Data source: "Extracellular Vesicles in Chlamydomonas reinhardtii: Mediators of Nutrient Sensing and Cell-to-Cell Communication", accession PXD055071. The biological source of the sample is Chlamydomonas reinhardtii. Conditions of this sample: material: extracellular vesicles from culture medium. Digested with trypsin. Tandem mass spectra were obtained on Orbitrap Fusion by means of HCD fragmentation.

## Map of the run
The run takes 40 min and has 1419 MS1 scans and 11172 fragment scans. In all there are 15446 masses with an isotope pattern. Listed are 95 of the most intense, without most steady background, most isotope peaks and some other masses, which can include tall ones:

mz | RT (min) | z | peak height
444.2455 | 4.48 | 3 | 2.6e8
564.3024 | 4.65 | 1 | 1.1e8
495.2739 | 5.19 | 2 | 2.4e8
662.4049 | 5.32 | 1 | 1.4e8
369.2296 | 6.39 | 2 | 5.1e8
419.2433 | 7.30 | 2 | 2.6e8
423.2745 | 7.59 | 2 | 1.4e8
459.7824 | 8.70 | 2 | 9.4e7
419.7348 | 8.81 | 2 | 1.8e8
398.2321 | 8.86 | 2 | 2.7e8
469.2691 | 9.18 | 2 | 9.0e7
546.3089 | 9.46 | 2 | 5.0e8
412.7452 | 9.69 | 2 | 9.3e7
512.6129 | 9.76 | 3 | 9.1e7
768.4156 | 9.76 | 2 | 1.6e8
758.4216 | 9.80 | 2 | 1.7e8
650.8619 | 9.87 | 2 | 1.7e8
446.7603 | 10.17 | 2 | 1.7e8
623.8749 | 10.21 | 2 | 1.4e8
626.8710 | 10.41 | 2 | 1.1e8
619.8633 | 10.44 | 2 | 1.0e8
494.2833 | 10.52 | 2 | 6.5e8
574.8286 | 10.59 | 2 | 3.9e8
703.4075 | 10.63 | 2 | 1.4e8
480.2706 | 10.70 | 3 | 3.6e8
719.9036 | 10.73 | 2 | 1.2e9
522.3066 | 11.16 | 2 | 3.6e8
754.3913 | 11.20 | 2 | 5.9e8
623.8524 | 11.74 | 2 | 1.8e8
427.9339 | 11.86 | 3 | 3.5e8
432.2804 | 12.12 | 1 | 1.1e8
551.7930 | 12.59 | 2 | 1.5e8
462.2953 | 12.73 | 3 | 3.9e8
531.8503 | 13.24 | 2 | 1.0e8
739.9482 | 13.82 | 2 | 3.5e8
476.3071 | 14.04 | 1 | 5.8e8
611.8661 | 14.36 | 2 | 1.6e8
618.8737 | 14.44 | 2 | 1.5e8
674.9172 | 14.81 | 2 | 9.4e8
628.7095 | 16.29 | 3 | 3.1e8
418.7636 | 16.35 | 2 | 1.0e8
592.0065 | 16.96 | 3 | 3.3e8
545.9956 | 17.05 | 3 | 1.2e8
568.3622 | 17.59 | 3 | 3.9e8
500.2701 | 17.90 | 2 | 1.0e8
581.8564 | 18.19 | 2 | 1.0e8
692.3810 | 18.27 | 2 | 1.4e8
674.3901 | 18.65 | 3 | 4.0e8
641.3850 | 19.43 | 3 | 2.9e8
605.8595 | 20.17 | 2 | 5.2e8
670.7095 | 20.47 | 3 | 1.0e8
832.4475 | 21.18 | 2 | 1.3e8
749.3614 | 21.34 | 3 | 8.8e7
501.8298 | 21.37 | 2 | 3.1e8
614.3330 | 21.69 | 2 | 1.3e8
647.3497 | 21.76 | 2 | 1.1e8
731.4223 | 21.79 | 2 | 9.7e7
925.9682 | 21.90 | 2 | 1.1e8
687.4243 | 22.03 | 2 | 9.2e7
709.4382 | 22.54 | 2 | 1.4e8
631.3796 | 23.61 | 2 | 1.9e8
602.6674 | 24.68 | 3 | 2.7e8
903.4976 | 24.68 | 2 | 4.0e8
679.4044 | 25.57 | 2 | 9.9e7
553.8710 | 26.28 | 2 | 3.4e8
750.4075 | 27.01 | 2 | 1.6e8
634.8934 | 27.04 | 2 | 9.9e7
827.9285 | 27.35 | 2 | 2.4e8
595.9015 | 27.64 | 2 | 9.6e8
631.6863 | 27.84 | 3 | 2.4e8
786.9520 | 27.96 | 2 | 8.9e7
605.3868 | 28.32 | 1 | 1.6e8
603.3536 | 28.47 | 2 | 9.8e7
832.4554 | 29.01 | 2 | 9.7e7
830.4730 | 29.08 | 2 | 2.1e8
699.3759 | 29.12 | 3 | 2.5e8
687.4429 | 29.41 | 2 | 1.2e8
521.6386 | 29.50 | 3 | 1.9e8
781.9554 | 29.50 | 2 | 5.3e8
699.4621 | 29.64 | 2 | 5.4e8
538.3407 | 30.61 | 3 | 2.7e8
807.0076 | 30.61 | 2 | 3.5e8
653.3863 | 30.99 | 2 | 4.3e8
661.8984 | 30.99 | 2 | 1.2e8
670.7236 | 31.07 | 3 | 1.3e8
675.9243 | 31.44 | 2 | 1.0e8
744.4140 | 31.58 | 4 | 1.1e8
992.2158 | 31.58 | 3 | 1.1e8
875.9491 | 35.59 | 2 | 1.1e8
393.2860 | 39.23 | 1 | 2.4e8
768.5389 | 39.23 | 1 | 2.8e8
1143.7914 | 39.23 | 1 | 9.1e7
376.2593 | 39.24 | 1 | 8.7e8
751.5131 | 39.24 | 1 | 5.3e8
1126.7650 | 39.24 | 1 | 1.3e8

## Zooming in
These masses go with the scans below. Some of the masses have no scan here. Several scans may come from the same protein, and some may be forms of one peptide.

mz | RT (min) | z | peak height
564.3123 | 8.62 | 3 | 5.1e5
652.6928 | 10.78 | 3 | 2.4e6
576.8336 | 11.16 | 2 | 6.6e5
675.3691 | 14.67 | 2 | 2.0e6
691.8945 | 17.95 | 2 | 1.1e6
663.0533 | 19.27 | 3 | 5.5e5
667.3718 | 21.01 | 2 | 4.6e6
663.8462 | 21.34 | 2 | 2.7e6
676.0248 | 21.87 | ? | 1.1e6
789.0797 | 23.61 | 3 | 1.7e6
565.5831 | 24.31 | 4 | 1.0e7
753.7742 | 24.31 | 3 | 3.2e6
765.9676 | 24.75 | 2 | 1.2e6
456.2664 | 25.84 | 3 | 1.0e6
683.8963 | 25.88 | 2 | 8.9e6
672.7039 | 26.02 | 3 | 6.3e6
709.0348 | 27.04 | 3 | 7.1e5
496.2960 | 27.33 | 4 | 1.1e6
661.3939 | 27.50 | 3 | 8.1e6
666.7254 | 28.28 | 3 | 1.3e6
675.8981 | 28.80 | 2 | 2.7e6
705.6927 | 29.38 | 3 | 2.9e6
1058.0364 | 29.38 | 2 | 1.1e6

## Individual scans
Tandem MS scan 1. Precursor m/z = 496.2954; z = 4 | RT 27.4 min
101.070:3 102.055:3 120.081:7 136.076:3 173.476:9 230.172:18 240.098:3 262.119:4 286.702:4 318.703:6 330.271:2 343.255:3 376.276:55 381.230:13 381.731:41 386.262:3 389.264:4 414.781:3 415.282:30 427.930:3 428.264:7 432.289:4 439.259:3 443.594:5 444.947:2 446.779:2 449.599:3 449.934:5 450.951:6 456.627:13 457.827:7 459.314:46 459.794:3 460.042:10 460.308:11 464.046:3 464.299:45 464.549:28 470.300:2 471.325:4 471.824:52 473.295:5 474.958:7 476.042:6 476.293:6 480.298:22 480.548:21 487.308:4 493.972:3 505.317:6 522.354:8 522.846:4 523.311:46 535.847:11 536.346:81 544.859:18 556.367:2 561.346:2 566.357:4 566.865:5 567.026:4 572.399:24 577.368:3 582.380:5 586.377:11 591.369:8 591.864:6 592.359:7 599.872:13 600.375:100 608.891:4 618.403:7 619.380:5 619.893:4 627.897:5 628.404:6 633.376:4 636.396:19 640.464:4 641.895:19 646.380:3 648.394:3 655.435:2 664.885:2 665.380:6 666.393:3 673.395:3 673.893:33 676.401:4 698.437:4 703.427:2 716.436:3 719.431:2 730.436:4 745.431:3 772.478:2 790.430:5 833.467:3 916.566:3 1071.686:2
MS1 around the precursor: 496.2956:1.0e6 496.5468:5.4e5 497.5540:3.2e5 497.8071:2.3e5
Peak annotations:
376.276,y1
523.311,y2
636.396,y3
318.703,y3(2+)
343.255,b1
415.282,b3(2+)
471.824,b4(2+)
1071.686,b5
536.346,b5(2+)
600.375,b6(2+)
673.893,b7(2+)
730.436,b8(2+)
459.314,y2-64
572.399,y3-64
286.702,y3-64(2+)
719.431,y4-64
591.369,b6-18(2+)
591.864,b6-17(2+)
664.885,b7-18(2+)
665.380,b7-17(2+)
480.298,precursor-64(4+)
487.308,int. EK[+229.1629]
101.070,immonium Q
102.055,immonium E
230.172,whole tag
480.548,precursor-64(4+)+i
Suggested sequence: [+229.1629]-LEK[+229.1629]LEQM[+15.9949]LM[+15.9949]K[+229.1629]
Confidence in the match: 99%
Protein: Ion transport domain-containing protein (CHLRE_10g434600v5, A0A2K3DA34)

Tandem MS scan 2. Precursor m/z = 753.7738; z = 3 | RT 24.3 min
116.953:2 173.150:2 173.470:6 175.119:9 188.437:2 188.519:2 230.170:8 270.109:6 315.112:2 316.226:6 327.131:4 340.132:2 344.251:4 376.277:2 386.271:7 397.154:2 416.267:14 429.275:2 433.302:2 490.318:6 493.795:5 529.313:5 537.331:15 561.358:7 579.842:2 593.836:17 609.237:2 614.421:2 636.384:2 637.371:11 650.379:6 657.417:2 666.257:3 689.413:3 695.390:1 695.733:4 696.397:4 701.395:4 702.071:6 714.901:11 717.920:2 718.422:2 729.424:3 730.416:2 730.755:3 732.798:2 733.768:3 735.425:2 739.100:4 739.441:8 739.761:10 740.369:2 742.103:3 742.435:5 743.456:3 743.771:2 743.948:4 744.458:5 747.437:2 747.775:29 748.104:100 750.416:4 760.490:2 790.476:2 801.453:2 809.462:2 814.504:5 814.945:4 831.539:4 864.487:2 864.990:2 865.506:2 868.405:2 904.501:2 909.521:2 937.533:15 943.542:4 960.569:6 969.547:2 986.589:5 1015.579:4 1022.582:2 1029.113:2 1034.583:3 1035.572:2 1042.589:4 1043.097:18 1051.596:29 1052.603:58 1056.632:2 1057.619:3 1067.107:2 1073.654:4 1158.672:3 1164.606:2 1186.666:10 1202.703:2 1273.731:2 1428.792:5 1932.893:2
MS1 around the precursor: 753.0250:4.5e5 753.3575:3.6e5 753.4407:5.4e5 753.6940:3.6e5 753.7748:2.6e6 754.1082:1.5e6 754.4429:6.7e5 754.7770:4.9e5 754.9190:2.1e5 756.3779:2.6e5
Peak annotations:
175.119,y1
316.226,y3(2+)
760.490,y4
416.267,y5(2+)
960.569,y6
1073.654,y7
537.331,y7(2+)
1202.703,y8
1273.731,y9
637.371,y9(2+)
865.506,y13(2+)
937.533,y15(2+)
386.271,b1
429.275,b6(2+)
986.589,b7
493.795,b7(2+)
1057.619,b8
529.313,b8(2+)
1186.666,b9
593.836,b9(2+)
650.379,b10(2+)
1428.792,b11
714.901,b11(2+)
750.416,b12(2+)
814.945,b13(2+)
1043.097,b15(2+)
614.421,y3-17
743.456,y4-17
814.504,y5-17
943.542,y6-17
1056.632,y7-17
969.547,b7-17
1034.583,b15-17(2+)
1158.672,a9
747.775,precursor-18(3+)
748.104,precursor-17(3+)
657.417,int. AEVK[+229.1629]
230.170,whole tag
Suggested sequence: [+229.1629]-RGSILTEAELEAEVK[+229.1629]R
Confidence in the match: 98%
Protein: Ion transport domain-containing protein (CHLRE_10g434600v5, A0A2K3DA34)

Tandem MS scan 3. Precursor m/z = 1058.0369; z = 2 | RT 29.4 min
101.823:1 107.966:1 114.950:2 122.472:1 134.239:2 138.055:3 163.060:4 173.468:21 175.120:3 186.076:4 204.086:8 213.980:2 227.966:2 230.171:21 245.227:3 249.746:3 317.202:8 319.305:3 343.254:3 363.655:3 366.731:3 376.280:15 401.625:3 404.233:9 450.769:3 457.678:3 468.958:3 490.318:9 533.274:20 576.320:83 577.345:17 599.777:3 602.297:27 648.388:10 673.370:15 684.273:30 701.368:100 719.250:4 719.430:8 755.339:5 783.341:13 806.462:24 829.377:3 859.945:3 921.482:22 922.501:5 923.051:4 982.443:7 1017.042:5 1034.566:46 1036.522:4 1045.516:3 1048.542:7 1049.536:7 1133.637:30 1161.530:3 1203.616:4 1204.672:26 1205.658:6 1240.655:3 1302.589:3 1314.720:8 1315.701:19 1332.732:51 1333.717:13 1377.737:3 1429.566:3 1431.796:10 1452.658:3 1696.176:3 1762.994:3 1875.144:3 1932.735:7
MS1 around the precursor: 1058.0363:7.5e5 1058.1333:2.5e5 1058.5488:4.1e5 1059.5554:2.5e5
Peak annotations:
376.280,y1
490.318,y2
577.345,y3
648.388,y4
719.430,y5
806.462,y6
921.482,y7
1034.566,y8
1133.637,y9
1204.672,y10
1332.732,y11
1431.796,y12
317.202,b1
404.233,b2
533.274,b3
684.273,b4
783.341,b5
982.443,b7
1314.720,y11-18
1315.701,y11-17
755.339,a5
1049.536,precursor-17(2+)
230.171,whole tag
Suggested sequence: [+229.1629]-SSEC[+47.9847]VQAVLDSAASNK[+229.1629]
Confidence in the match: 90%
Protein: Ion transport domain-containing protein (CHLRE_10g434600v5, A0A2K3DA34)

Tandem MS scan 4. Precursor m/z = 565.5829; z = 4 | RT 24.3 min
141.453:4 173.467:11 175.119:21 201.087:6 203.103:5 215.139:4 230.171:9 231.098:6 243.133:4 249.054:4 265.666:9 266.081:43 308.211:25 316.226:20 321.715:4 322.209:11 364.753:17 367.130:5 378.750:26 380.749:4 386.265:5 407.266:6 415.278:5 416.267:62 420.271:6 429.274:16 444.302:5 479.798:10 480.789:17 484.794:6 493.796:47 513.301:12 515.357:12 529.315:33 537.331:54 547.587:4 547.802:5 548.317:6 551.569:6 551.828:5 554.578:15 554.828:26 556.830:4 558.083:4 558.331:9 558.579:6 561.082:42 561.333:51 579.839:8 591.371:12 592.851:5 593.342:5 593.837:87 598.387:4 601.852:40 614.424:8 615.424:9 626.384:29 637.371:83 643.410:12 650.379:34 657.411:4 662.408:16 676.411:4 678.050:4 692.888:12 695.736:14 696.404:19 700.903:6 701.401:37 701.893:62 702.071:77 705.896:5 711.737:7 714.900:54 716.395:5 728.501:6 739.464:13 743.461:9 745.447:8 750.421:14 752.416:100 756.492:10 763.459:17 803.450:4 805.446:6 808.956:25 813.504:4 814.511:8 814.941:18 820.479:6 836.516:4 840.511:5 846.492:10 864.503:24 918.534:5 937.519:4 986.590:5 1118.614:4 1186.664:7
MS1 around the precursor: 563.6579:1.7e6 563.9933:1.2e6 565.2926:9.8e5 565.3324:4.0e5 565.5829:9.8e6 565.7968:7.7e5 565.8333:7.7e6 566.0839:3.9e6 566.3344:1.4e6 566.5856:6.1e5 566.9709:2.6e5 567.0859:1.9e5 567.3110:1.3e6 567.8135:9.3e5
Same neutral mass as scan 2, at another charge and at about the same time. The peaks in common include that scan's b12(2+), b13(2+), y1, y3(2+), y5(2+), y7(2+), y9(2+) and y15(2+).
Peak annotations:
175.119,y1
316.226,y3(2+)
380.749,y4(2+)
416.267,y5(2+)
480.789,y6(2+)
537.331,y7(2+)
601.852,y8(2+)
637.371,y9(2+)
701.893,y10(2+)
752.416,y11(2+)
808.956,y12(2+)
937.519,y15(2+)
265.666,b3(2+)
643.410,b4
322.209,b4(2+)
756.492,b5
378.750,b5(2+)
429.274,b6(2+)
986.590,b7
493.796,b7(2+)
529.315,b8(2+)
1186.664,b9
593.837,b9(2+)
650.379,b10(2+)
714.900,b11(2+)
750.421,b12(2+)
814.941,b13(2+)
695.736,b15(3+)
515.357,y2-17
614.424,y3-17
743.461,y4-17
407.266,y5-18(2+)
592.851,y8-18(2+)
593.342,y8-17(2+)
692.888,y10-18(2+)
513.301,b3-17
626.384,b4-17
739.464,b5-17
840.511,b6-17
420.271,b6-18(2+)
484.794,b7-18(2+)
705.896,b11-18(2+)
728.501,a5
561.082,precursor-18(4+)
201.087,int. EA
203.103,int. TE-28
215.139,int. LT
231.098,int. TE
243.133,int. EL
657.411,int. AEVK[+229.1629]
230.171,whole tag
561.333,precursor-18(4+)+i
Suggested sequence: [+229.1629]-RGSILTEAELEAEVK[+229.1629]R
Confidence in the match: 99%
Protein: Ion transport domain-containing protein (CHLRE_10g434600v5, A0A2K3DA34)

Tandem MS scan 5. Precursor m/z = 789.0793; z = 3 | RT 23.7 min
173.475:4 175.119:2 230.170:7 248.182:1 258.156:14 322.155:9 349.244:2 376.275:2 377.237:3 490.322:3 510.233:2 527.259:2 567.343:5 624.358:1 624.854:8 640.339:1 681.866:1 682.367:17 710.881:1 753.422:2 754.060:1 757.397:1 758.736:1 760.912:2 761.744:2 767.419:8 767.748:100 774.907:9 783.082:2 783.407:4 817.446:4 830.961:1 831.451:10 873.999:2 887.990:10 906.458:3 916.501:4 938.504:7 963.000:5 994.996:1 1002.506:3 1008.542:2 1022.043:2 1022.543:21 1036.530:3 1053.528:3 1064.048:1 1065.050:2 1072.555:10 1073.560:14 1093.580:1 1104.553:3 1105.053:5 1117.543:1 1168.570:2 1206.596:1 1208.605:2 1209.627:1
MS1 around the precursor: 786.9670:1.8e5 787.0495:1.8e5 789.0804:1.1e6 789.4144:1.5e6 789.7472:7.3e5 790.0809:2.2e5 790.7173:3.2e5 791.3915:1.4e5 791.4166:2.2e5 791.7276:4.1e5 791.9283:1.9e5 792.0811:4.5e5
Peak annotations:
175.119,y1
322.155,y2
1002.506,y9
1117.543,y10
994.996,y17(2+)
377.237,b1
490.322,b2
567.343,b7(2+)
624.854,b8(2+)
682.367,b9(2+)
710.881,b10(2+)
774.907,b11(2+)
831.451,b12(2+)
887.990,b13(2+)
916.501,b14(2+)
1022.543,b16(2+)
258.156,y2-64
527.259,y5-64
640.339,y6-64
753.422,y7-64
938.504,y9-64
1053.528,y10-64
963.000,y17-64(2+)
349.244,a1
767.748,precursor-64(3+)
783.082,precursor-18(3+)
783.407,precursor-17(3+)
230.170,whole tag
Suggested sequence: [+229.1629]-FLGGGK[+229.1629]DDDGQLLGPDM[+15.9949]R
Confidence in the match: 99%
Protein: Ion transport domain-containing protein (CHLRE_10g434600v5, A0A2K3DA34)

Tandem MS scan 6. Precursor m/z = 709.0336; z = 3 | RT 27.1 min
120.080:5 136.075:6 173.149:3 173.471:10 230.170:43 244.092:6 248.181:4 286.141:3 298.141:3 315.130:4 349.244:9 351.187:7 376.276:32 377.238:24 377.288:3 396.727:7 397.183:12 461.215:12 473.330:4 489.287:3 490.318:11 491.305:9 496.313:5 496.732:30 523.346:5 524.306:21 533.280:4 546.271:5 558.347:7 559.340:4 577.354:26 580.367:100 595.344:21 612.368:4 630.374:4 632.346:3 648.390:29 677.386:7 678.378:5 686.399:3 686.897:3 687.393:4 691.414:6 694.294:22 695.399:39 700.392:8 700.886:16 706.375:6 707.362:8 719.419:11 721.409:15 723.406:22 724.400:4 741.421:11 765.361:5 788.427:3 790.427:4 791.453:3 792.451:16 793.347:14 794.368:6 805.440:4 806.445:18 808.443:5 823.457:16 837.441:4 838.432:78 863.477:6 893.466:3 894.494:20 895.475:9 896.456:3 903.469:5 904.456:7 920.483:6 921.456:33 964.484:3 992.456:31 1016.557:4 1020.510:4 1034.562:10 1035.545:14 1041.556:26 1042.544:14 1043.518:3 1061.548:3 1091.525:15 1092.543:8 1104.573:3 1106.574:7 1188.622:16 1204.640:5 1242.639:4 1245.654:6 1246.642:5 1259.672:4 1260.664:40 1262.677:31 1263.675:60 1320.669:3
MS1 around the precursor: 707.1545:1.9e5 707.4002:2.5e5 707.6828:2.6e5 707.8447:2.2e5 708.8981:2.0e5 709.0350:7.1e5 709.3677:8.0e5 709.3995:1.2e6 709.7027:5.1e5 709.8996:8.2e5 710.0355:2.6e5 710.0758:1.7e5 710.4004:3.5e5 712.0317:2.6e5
Against scan 3, the neutral mass is about 10.02 Da heavier. Shared peaks include scan 3's b3, y1, y2, y3, y4, y5, y6 and y8. Moved by the same mass: scan 3's b7 to 992.456.
Peak annotations:
376.276,y1
490.318,y2
577.354,y3
648.390,y4
719.419,y5
806.445,y6
1034.562,y8
533.280,b3
992.456,b7
1091.525,b8
559.340,y3-18
630.374,y4-18
903.469,y7-18
904.456,y7-17
1016.557,y8-18
230.170,whole tag
Suggested sequence: [+229.1629]-SSEC[+57.0215]VQ[+0.9840]AVLDSAASNK[+229.1629]
Confidence in the match: 80%
Could also be: anything else (confidence 20%)
Protein: Ion transport domain-containing protein (CHLRE_10g434600v5, A0A2K3DA34), if the peptide is right

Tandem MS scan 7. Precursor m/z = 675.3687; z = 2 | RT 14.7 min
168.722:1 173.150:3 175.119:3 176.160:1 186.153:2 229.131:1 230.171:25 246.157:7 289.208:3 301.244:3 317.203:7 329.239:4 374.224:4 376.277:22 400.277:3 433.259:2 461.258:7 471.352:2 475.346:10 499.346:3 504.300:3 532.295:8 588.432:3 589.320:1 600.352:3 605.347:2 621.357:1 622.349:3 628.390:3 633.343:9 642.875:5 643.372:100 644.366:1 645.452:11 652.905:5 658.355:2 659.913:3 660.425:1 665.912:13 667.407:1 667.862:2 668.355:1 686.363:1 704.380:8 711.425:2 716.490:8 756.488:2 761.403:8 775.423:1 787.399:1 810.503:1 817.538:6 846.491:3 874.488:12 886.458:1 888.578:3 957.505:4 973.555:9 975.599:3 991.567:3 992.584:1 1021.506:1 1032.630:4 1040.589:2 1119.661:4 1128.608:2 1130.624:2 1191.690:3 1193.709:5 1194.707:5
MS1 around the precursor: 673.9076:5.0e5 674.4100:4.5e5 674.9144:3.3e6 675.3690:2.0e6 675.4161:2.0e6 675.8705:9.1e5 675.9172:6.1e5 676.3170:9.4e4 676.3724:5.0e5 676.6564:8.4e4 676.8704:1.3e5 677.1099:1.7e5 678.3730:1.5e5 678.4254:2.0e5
Peak annotations:
175.119,y1
246.157,y2
1021.506,y9
329.239,b1
400.277,b2
499.346,b3
628.390,b4
775.423,b5
874.488,b6
229.131,y2-17
658.355,y6-64
787.399,y7-64
957.505,y9-64
711.425,b5-64
1040.589,b8-64
301.244,a1
471.352,a3
643.372,precursor-64(2+)
230.171,whole tag
Suggested sequence: [+229.1629]-VAVEM[+15.9949]VTEAR
Confidence in the match: 90%
Protein: Ion transport domain-containing protein (CHLRE_10g434600v5, A0A2K3DA34)
Looks chimeric with: [+229.1629]-SGSATAGLVK[+229.1629]/2 at m/z 674.91, with b2 374.224, y1 376.277, b3 461.258, y2 475.346, b4 532.295, y3 588.432, b5 633.343, y4 645.452, b6 704.380, y5 716.490, b7 761.403, y6 817.538, y7 888.578, b9 973.555, y9 1032.630

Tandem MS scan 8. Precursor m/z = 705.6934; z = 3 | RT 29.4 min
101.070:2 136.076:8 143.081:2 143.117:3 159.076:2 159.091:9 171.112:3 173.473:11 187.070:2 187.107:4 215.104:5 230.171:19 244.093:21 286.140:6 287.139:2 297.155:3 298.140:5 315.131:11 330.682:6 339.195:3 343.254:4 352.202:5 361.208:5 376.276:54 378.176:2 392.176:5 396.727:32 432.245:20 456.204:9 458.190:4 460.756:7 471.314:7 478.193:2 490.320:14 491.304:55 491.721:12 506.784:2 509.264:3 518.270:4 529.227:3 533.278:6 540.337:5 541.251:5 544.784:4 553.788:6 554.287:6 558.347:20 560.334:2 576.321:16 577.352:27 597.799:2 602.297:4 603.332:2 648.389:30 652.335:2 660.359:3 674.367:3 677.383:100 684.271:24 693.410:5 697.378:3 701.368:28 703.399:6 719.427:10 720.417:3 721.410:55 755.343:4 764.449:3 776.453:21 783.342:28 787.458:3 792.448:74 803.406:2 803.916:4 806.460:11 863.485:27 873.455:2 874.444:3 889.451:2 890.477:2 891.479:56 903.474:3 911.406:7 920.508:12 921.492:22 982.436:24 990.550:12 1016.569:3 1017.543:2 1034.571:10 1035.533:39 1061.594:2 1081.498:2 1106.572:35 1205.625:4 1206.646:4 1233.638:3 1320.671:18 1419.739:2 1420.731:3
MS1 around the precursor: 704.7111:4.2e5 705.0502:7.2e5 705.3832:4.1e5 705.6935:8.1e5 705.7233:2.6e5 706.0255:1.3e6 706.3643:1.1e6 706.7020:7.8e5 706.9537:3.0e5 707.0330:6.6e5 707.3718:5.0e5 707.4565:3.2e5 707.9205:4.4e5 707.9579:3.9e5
The same neutral mass as scan 3, at another charge and at about the same time. Recurring here: that scan's y1, y2, y3, y4, y5, y6, y7 and y8.
Peak annotations:
376.276,y1
490.320,y2
577.352,y3
648.389,y4
719.427,y5
806.460,y6
921.492,y7
1034.571,y8
533.278,b3
684.271,b4
783.342,b5
911.406,b6
982.436,b7
1081.498,b8
903.474,y7-18
1016.569,y8-18
1017.543,y8-17
755.343,a5
101.070,immonium Q
230.171,whole tag
Suggested sequence: [+229.1629]-SSEC[+47.9847]VQAVLDSAASNK[+229.1629]
Confidence in the match: 90%
Protein: Ion transport domain-containing protein (CHLRE_10g434600v5, A0A2K3DA34)

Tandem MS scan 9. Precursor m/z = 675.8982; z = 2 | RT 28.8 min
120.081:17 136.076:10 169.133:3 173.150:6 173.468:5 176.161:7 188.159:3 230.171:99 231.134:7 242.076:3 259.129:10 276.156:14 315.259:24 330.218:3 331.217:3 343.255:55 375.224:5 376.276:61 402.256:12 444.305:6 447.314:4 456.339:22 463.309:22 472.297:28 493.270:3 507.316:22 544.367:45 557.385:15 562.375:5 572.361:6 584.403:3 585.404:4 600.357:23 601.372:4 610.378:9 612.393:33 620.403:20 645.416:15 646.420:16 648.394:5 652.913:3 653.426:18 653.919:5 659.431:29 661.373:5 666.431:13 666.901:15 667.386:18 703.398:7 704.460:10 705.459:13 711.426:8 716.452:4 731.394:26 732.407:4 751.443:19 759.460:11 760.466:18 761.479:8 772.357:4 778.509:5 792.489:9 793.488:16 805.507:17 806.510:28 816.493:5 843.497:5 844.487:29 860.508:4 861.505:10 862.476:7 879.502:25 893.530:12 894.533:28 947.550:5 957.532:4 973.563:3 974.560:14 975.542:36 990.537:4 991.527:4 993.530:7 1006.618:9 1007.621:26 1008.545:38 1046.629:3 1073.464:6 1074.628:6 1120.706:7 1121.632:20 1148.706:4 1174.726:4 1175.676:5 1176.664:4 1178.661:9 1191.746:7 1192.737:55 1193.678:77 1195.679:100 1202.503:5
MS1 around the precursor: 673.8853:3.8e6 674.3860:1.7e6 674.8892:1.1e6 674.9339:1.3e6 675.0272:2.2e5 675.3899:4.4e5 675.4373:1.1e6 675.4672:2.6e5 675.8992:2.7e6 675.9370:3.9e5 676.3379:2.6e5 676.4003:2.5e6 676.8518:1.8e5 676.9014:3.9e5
Peak annotations:
376.276,y1
507.316,y2
620.403,y3
751.443,y4
879.502,y5
1008.545,y6
343.255,b1
472.297,b2
600.357,b3
731.394,b4
844.487,b5
862.476,y5-17
990.537,y6-18
991.527,y6-17
315.259,a1
444.305,a2
572.361,a3
703.398,a4
816.493,a5
666.901,precursor-18(2+)
667.386,precursor-17(2+)
230.171,whole tag
Suggested sequence: [+229.1629]-LEQMLMK[+229.1629]
Confidence in the match: 99%
Protein: Ion transport domain-containing protein (CHLRE_10g434600v5, A0A2K3DA34)

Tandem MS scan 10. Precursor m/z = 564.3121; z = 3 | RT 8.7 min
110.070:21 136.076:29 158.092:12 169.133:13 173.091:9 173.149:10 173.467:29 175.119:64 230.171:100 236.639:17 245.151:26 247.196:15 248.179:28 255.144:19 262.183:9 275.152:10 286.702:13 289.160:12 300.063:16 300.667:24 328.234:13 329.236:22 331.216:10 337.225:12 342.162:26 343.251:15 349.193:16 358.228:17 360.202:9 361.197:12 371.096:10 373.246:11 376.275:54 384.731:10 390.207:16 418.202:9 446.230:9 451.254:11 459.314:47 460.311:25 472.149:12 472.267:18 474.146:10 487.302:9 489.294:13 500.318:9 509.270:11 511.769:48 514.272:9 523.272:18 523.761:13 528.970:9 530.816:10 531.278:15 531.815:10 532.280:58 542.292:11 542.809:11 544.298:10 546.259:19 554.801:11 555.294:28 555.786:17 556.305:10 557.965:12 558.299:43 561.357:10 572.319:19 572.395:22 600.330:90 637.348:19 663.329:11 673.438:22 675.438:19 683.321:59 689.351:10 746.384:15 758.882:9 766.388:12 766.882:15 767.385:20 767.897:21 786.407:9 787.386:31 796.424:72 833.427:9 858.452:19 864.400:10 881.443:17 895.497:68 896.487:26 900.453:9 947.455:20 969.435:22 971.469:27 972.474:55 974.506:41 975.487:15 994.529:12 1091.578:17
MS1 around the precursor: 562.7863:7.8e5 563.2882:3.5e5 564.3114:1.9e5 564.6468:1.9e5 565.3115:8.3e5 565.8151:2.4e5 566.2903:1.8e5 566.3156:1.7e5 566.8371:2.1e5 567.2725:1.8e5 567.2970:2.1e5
Peak annotations:
175.119,y1
289.160,y2
418.202,y3
546.259,y4
683.321,y5
342.162,y5(2+)
994.529,y8
1091.578,y9
472.267,b2
600.330,b3
895.497,b6
637.348,b9(2+)
158.092,y1-17
558.299,precursor-18(3+)
110.070,immonium H
230.171,whole tag
Suggested sequence: [+229.1629]-NQQPVVIHQENR
Confidence in the match: 99%
Protein: Ion transport domain-containing protein (CHLRE_10g434600v5, A0A2K3DA34)

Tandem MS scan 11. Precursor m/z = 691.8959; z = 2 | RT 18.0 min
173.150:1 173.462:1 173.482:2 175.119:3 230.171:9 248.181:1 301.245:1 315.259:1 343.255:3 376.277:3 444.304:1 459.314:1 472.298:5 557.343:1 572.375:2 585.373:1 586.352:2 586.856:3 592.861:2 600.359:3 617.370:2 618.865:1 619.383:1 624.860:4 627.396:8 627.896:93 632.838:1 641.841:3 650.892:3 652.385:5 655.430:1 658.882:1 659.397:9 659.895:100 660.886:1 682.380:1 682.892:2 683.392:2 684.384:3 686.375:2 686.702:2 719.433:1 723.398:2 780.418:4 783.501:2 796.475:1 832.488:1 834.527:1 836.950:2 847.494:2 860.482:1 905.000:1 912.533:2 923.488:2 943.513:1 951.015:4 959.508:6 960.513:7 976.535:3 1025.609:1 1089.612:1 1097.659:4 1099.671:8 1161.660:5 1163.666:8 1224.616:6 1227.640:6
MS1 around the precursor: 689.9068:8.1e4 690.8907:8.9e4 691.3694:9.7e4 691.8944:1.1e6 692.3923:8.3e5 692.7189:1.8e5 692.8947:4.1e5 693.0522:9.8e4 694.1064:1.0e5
Against scan 9, this peptide measures about 32.00 Da heavier. Shared peaks include scan 9's b1, b2, b3 and y1.
Peak annotations:
376.277,y1
343.255,b1
472.298,b2
600.359,b3
860.482,b5
459.314,y2-64
719.433,y4-64
847.494,y5-64
976.535,y6-64
683.392,b4-64
796.475,b5-64
943.513,b6-64
315.259,a1
444.304,a2
832.488,a5
659.895,precursor-64(2+)
682.892,precursor-18(2+)
230.171,whole tag
Suggested sequence: [+229.1629]-LEQM[+15.9949]LM[+15.9949]K[+229.1629]
Confidence in the match: 90%
Protein: Ion transport domain-containing protein (CHLRE_10g434600v5, A0A2K3DA34)

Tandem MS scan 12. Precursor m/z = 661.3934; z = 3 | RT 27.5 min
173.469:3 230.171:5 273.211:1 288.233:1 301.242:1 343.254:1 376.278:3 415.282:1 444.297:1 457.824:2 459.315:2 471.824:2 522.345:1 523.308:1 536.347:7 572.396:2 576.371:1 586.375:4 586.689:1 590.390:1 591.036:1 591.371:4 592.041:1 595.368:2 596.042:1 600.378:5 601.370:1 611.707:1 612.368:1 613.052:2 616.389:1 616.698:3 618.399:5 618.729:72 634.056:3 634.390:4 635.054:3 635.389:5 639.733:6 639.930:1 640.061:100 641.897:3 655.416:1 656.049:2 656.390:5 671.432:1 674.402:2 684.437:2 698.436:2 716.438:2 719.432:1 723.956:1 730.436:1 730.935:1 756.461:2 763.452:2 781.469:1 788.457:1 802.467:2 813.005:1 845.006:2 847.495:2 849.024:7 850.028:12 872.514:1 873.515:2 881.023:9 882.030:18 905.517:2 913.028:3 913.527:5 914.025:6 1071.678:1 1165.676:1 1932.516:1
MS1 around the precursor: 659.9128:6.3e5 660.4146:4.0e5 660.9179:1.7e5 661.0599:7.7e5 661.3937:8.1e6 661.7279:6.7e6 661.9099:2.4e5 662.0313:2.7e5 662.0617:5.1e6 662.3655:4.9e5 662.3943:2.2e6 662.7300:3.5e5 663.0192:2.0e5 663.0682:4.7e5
The same neutral mass as scan 1, at another charge and at about the same time. Recurring here: scan 1's b3(2+), b4(2+), b5, b5(2+), b6(2+), b8(2+), y1 and y2.
Peak annotations:
376.278,y1
523.308,y2
343.254,b1
415.282,b3(2+)
471.824,b4(2+)
1071.678,b5
536.347,b5(2+)
600.378,b6(2+)
730.436,b8(2+)
459.315,y2-64
572.396,y3-64
719.432,y4-64
847.495,y5-64
591.371,b6-18(2+)
444.297,a2
640.061,precursor-64(3+)
230.171,whole tag
730.935,b8(2+)+i
Suggested sequence: [+229.1629]-LEK[+229.1629]LEQM[+15.9949]LM[+15.9949]K[+229.1629]
Confidence in the match: 90%
Protein: Ion transport domain-containing protein (CHLRE_10g434600v5, A0A2K3DA34)

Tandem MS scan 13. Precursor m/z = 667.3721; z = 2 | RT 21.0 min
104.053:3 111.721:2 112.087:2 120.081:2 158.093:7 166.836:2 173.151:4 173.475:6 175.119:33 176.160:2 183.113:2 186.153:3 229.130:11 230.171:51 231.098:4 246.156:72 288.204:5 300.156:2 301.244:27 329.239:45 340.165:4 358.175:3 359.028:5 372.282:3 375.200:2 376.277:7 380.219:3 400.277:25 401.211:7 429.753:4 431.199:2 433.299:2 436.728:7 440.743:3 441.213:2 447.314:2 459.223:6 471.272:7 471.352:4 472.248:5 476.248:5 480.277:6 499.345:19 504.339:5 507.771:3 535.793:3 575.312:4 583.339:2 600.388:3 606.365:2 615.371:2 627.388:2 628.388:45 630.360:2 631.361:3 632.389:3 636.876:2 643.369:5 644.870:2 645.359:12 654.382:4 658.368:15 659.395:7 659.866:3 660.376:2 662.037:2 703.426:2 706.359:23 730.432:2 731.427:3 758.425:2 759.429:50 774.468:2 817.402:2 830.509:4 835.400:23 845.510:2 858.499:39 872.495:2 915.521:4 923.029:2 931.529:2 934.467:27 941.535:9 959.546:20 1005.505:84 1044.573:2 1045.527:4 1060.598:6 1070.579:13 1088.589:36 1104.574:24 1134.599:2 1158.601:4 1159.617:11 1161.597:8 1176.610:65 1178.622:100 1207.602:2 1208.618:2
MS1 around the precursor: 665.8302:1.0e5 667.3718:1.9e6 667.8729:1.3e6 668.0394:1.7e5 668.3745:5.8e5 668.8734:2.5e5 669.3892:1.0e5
Compared with scan 7, this peptide measures about 15.99 Da lighter. Recurring here: scan 7's b1, b2, b3, b4, y1 and y2. Moved by the same mass: scan 7's b5 to 759.429, b6 to 858.499, y9 to 1005.505.
Peak annotations:
175.119,y1
246.156,y2
375.200,y3
476.248,y4
575.312,y5
706.359,y6
835.400,y7
934.467,y8
1005.505,y9
329.239,b1
400.277,b2
499.345,b3
628.388,b4
759.429,b5
858.499,b6
959.546,b7
1088.589,b8
1159.617,b9
158.093,y1-17
229.130,y2-17
358.175,y3-17
459.223,y4-17
941.535,b7-18
1070.579,b8-18
301.244,a1
372.282,a2
471.352,a3
1060.598,a8
658.368,precursor-18(2+)
231.098,int. TE
300.156,int. AVE
431.199,int. AVEM
104.053,immonium M
112.087,immonium R-17
230.171,whole tag
Suggested sequence: [+229.1629]-VAVEMVTEAR
Confidence in the match: 99%
Protein: Ion transport domain-containing protein (CHLRE_10g434600v5, A0A2K3DA34)

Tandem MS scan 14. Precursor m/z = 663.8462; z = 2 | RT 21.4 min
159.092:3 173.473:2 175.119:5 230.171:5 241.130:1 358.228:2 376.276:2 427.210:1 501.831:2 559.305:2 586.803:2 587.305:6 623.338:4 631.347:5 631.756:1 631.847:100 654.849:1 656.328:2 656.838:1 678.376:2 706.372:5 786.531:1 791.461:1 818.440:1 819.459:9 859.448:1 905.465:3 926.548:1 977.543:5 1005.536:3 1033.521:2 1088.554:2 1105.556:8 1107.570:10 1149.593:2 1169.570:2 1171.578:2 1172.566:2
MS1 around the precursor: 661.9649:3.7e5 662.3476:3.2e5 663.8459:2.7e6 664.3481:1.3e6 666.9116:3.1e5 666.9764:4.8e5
Peak annotations:
175.119,y1
358.228,b1
559.305,b3
706.372,b4
819.459,b5
1005.536,b6
905.465,y7-64
678.376,a4
791.461,a5
977.543,a6
631.847,precursor-64(2+)
159.092,immonium W
230.171,whole tag
Suggested sequence: [+229.1629]-QSNFLWM[+15.9949]R
Confidence in the match: 90%
Protein: Ion transport domain-containing protein (CHLRE_10g434600v5, A0A2K3DA34)

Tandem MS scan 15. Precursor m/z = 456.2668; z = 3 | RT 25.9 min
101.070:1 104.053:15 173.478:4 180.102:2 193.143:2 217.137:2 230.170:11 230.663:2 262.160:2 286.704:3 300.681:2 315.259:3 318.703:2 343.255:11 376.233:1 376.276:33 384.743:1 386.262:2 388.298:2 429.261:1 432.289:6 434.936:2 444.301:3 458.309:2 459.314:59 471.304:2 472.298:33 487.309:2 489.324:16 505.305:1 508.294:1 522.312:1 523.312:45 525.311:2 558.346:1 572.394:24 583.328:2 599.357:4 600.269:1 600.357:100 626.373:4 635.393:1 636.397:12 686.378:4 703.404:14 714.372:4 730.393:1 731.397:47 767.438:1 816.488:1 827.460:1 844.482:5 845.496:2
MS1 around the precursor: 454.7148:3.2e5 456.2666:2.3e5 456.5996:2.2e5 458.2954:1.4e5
Relative to scan 11, the neutral mass is about 16.00 Da lighter. Recurring here: scan 11's b1, b2, b3 and y1. Shifted by that mass: scan 11's b5 to 844.482.
Peak annotations:
376.276,y1
523.312,y2
262.160,y2(2+)
636.397,y3
318.703,y3(2+)
767.438,y4
343.255,b1
472.298,b2
600.357,b3
731.397,b4
844.482,b5
459.314,y2-64
505.305,y2-18
572.394,y3-64
286.704,y3-64(2+)
583.328,b3-17
714.372,b4-17
827.460,b5-17
315.259,a1
444.301,a2
703.404,a4
816.488,a5
434.936,precursor-64(3+)
101.070,immonium Q
104.053,immonium M
230.170,whole tag
Suggested sequence: [+229.1629]-LEQMLM[+15.9949]K[+229.1629]
Confidence in the match: 99%
Protein: Ion transport domain-containing protein (CHLRE_10g434600v5, A0A2K3DA34)

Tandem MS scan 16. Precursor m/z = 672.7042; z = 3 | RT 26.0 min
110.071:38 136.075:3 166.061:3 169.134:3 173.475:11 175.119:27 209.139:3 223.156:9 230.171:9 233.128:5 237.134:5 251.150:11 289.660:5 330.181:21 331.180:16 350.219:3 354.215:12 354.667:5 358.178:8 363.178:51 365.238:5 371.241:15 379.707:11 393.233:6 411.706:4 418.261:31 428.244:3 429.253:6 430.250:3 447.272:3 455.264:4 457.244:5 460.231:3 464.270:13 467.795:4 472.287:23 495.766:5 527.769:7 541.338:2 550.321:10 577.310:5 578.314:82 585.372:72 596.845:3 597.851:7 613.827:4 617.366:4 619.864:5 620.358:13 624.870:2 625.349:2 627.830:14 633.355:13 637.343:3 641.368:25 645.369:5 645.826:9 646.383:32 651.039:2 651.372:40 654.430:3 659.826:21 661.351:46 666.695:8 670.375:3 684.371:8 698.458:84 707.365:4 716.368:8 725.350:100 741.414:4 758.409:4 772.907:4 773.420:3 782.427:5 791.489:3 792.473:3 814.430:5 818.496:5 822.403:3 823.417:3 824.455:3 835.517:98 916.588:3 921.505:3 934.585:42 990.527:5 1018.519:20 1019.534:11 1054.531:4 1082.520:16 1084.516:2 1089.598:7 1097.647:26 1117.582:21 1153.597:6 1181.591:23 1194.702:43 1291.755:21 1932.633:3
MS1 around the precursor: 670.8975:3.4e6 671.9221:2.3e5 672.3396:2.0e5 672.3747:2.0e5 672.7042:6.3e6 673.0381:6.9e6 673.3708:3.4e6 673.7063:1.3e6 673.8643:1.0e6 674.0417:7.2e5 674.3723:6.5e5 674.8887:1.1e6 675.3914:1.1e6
Peak annotations:
175.119,y1
371.241,y3
472.287,y4
585.372,y5
698.458,y6
835.517,y7
418.261,y7(2+)
934.585,y8
467.795,y8(2+)
1097.647,y9
1194.702,y10
597.851,y10(2+)
1291.755,y11
646.383,y11(2+)
393.233,b1
464.270,b2
578.314,b3
725.350,b4
822.403,b5
1082.520,b7
1181.591,b8
659.826,b9(2+)
716.368,b10(2+)
772.907,b11(2+)
354.215,y3-17
455.264,y4-17
818.496,y7-17
661.351,b4-64
758.409,b5-64
1018.519,b7-64
1117.582,b8-64
707.365,b10-18(2+)
814.430,b12-18(2+)
365.238,a1
550.321,a3
1054.531,a7
1153.597,a8
651.372,precursor-64(3+)
666.695,precursor-18(3+)
209.139,int. VH-28
223.156,int. HL-28
237.134,int. VH
251.150,int. HL
350.219,int. VHL
358.178,int. PPY
457.244,int. PPYV
110.071,immonium H
136.075,immonium Y
230.171,whole tag
Suggested sequence: [+229.1629]-YANM[+15.9949]PPYVHLLTPVR
Confidence in the match: 99%
Protein: Ion transport domain-containing protein (CHLRE_10g434600v5, A0A2K3DA34)

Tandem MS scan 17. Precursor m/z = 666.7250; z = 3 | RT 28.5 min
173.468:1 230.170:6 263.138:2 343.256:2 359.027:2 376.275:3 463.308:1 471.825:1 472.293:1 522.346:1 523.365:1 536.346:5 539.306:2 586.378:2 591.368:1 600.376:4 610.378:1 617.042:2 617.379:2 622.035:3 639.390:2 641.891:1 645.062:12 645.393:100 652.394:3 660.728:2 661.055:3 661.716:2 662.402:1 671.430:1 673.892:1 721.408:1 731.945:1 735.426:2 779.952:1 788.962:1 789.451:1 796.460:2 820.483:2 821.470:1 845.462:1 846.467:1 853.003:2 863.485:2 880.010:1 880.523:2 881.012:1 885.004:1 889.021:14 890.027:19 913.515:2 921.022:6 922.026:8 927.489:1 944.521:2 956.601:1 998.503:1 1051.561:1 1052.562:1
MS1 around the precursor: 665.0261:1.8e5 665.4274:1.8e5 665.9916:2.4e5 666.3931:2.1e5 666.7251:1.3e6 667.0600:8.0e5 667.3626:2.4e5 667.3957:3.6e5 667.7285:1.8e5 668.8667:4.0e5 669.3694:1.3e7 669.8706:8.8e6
Peak annotations:
376.275,y1
539.306,y2
652.394,y3
927.489,y5
343.256,b1
472.293,b2
471.825,b4(2+)
536.346,b5(2+)
600.376,b6(2+)
673.892,b7(2+)
735.426,y4-64
863.485,y5-64
463.308,b4-17(2+)
591.368,b6-18(2+)
645.393,precursor-64(3+)
660.728,precursor-18(3+)
661.055,precursor-17(3+)
230.170,whole tag
Suggested sequence: [+229.1629]-LEK[+229.1629]LEQM[+15.9949]LM[+31.9898]K[+229.1629]
Confidence in the match: 40%
Could also be: anything else (confidence 60%)
Protein: Ion transport domain-containing protein (CHLRE_10g434600v5, A0A2K3DA34), if the peptide is right

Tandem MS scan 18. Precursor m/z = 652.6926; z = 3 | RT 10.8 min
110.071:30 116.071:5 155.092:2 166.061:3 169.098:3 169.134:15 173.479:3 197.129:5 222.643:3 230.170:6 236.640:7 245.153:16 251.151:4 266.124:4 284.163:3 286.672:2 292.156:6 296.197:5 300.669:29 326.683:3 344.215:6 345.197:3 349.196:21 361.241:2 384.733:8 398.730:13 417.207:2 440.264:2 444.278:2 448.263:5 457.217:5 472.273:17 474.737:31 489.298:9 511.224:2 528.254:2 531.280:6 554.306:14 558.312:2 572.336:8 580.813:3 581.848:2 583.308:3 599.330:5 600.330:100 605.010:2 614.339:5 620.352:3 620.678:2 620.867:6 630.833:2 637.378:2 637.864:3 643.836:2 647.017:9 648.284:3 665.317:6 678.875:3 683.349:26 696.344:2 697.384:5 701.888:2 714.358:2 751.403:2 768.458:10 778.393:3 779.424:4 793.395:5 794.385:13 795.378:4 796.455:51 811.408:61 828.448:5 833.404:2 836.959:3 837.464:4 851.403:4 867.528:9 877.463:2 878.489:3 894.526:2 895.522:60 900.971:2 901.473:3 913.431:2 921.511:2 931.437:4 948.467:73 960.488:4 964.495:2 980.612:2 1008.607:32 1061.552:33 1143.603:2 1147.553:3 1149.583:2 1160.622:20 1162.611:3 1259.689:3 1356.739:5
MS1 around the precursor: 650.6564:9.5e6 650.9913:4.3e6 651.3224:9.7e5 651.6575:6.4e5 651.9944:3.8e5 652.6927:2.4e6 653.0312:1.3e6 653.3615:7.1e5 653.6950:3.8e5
Against scan 10, this peptide measures about 265.14 Da heavier. Recurring here: scan 10's b2 and b3. Moved by the same mass: that scan's y1 to 440.264 (y4 here), y2 to 554.306 (y5 here), y3 to 683.349 (y6 here), y4 to 811.408 (y7 here), y5 to 948.467 (y8 here).
Peak annotations:
116.071,y1
284.163,y3
440.264,y4
554.306,y5
683.349,y6
811.408,y7
948.467,y8
474.737,y8(2+)
1061.552,y9
531.280,y9(2+)
1160.622,y10
580.813,y10(2+)
1259.689,y11
1356.739,y12
678.875,y12(2+)
344.215,b1
472.273,b2
600.330,b3
697.384,b4
796.455,b5
895.522,b6
1008.607,b7
701.888,b10(2+)
836.959,b12(2+)
169.098,y2-18
793.395,y7-18
794.385,y7-17
931.437,y8-17
1143.603,y10-17
583.308,b3-17
779.424,b5-17
878.489,b6-17
828.448,b12-17(2+)
444.278,a2
572.336,a3
768.458,a5
867.528,a6
980.612,a7
647.017,precursor-17(3+)
169.134,int. PV-28
197.129,int. PV
251.151,int. IH
266.124,int. HQ
296.197,int. PVV
528.254,int. QENR
110.071,immonium H
230.170,whole tag
837.464,b12(2+)+i
Suggested sequence: [+229.1629]-NQQPVVIHQENRPAP
Confidence in the match: 99%
Protein: Ion transport domain-containing protein (CHLRE_10g434600v5, A0A2K3DA34)

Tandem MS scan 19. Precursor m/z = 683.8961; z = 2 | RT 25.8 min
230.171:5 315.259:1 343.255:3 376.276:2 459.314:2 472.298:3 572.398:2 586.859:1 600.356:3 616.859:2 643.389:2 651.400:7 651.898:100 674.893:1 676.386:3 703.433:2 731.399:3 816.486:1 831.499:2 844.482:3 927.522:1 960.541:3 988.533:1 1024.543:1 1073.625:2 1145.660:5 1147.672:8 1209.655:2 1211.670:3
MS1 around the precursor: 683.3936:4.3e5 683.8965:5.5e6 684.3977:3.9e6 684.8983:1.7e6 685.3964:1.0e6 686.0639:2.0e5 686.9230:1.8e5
The same neutral mass as scan 15, at another charge and at about the same time. Recurring here: that scan's b1, b2, b3, b4, b5 and y1.
Peak annotations:
376.276,y1
1024.543,y6
343.255,b1
472.298,b2
600.356,b3
731.399,b4
844.482,b5
459.314,y2-64
572.398,y3-64
831.499,y5-64
960.541,y6-64
927.522,b6-64
315.259,a1
816.486,a5
651.898,precursor-64(2+)
674.893,precursor-18(2+)
230.171,whole tag
Suggested sequence: [+229.1629]-LEQMLM[+15.9949]K[+229.1629]
Confidence in the match: 90%
Protein: Ion transport domain-containing protein (CHLRE_10g434600v5, A0A2K3DA34)

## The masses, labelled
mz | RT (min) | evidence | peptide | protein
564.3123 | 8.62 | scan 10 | [+229.1629]-NQQPVVIHQENR | Ion transport domain-containing protein (A0A2K3DA34)
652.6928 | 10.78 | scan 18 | [+229.1629]-NQQPVVIHQENRPAP | Ion transport domain-containing protein (A0A2K3DA34)
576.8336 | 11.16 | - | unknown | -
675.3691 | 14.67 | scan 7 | [+229.1629]-VAVEM[+15.9949]VTEAR | Ion transport domain-containing protein (A0A2K3DA34)
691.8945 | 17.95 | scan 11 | [+229.1629]-LEQM[+15.9949]LM[+15.9949]K[+229.1629] | Ion transport domain-containing protein (A0A2K3DA34)
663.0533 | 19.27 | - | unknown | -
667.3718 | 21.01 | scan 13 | [+229.1629]-VAVEMVTEAR | Ion transport domain-containing protein (A0A2K3DA34)
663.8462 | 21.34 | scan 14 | [+229.1629]-QSNFLWM[+15.9949]R | Ion transport domain-containing protein (A0A2K3DA34)
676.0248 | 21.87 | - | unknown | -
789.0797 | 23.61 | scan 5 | [+229.1629]-FLGGGK[+229.1629]DDDGQLLGPDM[+15.9949]R | Ion transport domain-containing protein (A0A2K3DA34)
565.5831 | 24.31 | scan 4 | [+229.1629]-RGSILTEAELEAEVK[+229.1629]R | Ion transport domain-containing protein (A0A2K3DA34)
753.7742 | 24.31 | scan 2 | [+229.1629]-RGSILTEAELEAEVK[+229.1629]R | Ion transport domain-containing protein (A0A2K3DA34)
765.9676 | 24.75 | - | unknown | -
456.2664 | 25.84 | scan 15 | [+229.1629]-LEQMLM[+15.9949]K[+229.1629] | Ion transport domain-containing protein (A0A2K3DA34)
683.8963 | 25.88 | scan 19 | [+229.1629]-LEQMLM[+15.9949]K[+229.1629] | Ion transport domain-containing protein (A0A2K3DA34)
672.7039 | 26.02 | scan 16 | [+229.1629]-YANM[+15.9949]PPYVHLLTPVR | Ion transport domain-containing protein (A0A2K3DA34)
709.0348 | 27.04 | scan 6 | [+229.1629]-SSEC[+57.0215]VQ[+0.9840]AVLDSAASNK[+229.1629] (uncertain) | Ion transport domain-containing protein (A0A2K3DA34), if the peptide is right
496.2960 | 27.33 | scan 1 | [+229.1629]-LEK[+229.1629]LEQM[+15.9949]LM[+15.9949]K[+229.1629] | Ion transport domain-containing protein (A0A2K3DA34)
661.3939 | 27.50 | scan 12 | [+229.1629]-LEK[+229.1629]LEQM[+15.9949]LM[+15.9949]K[+229.1629] | Ion transport domain-containing protein (A0A2K3DA34)
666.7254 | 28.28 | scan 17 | [+229.1629]-LEK[+229.1629]LEQM[+15.9949]LM[+31.9898]K[+229.1629] (only a guess) | Ion transport domain-containing protein (A0A2K3DA34), if the peptide is right
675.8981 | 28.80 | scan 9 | [+229.1629]-LEQMLMK[+229.1629] | Ion transport domain-containing protein (A0A2K3DA34)
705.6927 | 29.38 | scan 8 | [+229.1629]-SSEC[+47.9847]VQAVLDSAASNK[+229.1629] | Ion transport domain-containing protein (A0A2K3DA34)
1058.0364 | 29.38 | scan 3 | [+229.1629]-SSEC[+47.9847]VQAVLDSAASNK[+229.1629] | Ion transport domain-containing protein (A0A2K3DA34)

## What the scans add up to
- Scans 1, 2, 3, 4, 5, 7, 8, 9, 10, 11, 12, 13, 14, 15, 16, 18 and 19: 10 peptides of Ion transport domain-containing protein (CHLRE_10g434600v5, A0A2K3DA34). These scans cover residues 1043-1050, 1171-1188, 1212-1221, 1242-1257, 1675-1689, 1703-1712, 1817-1831 and 1833-1848 of its 1857 residues. Scans 6 and 17 may belong here too.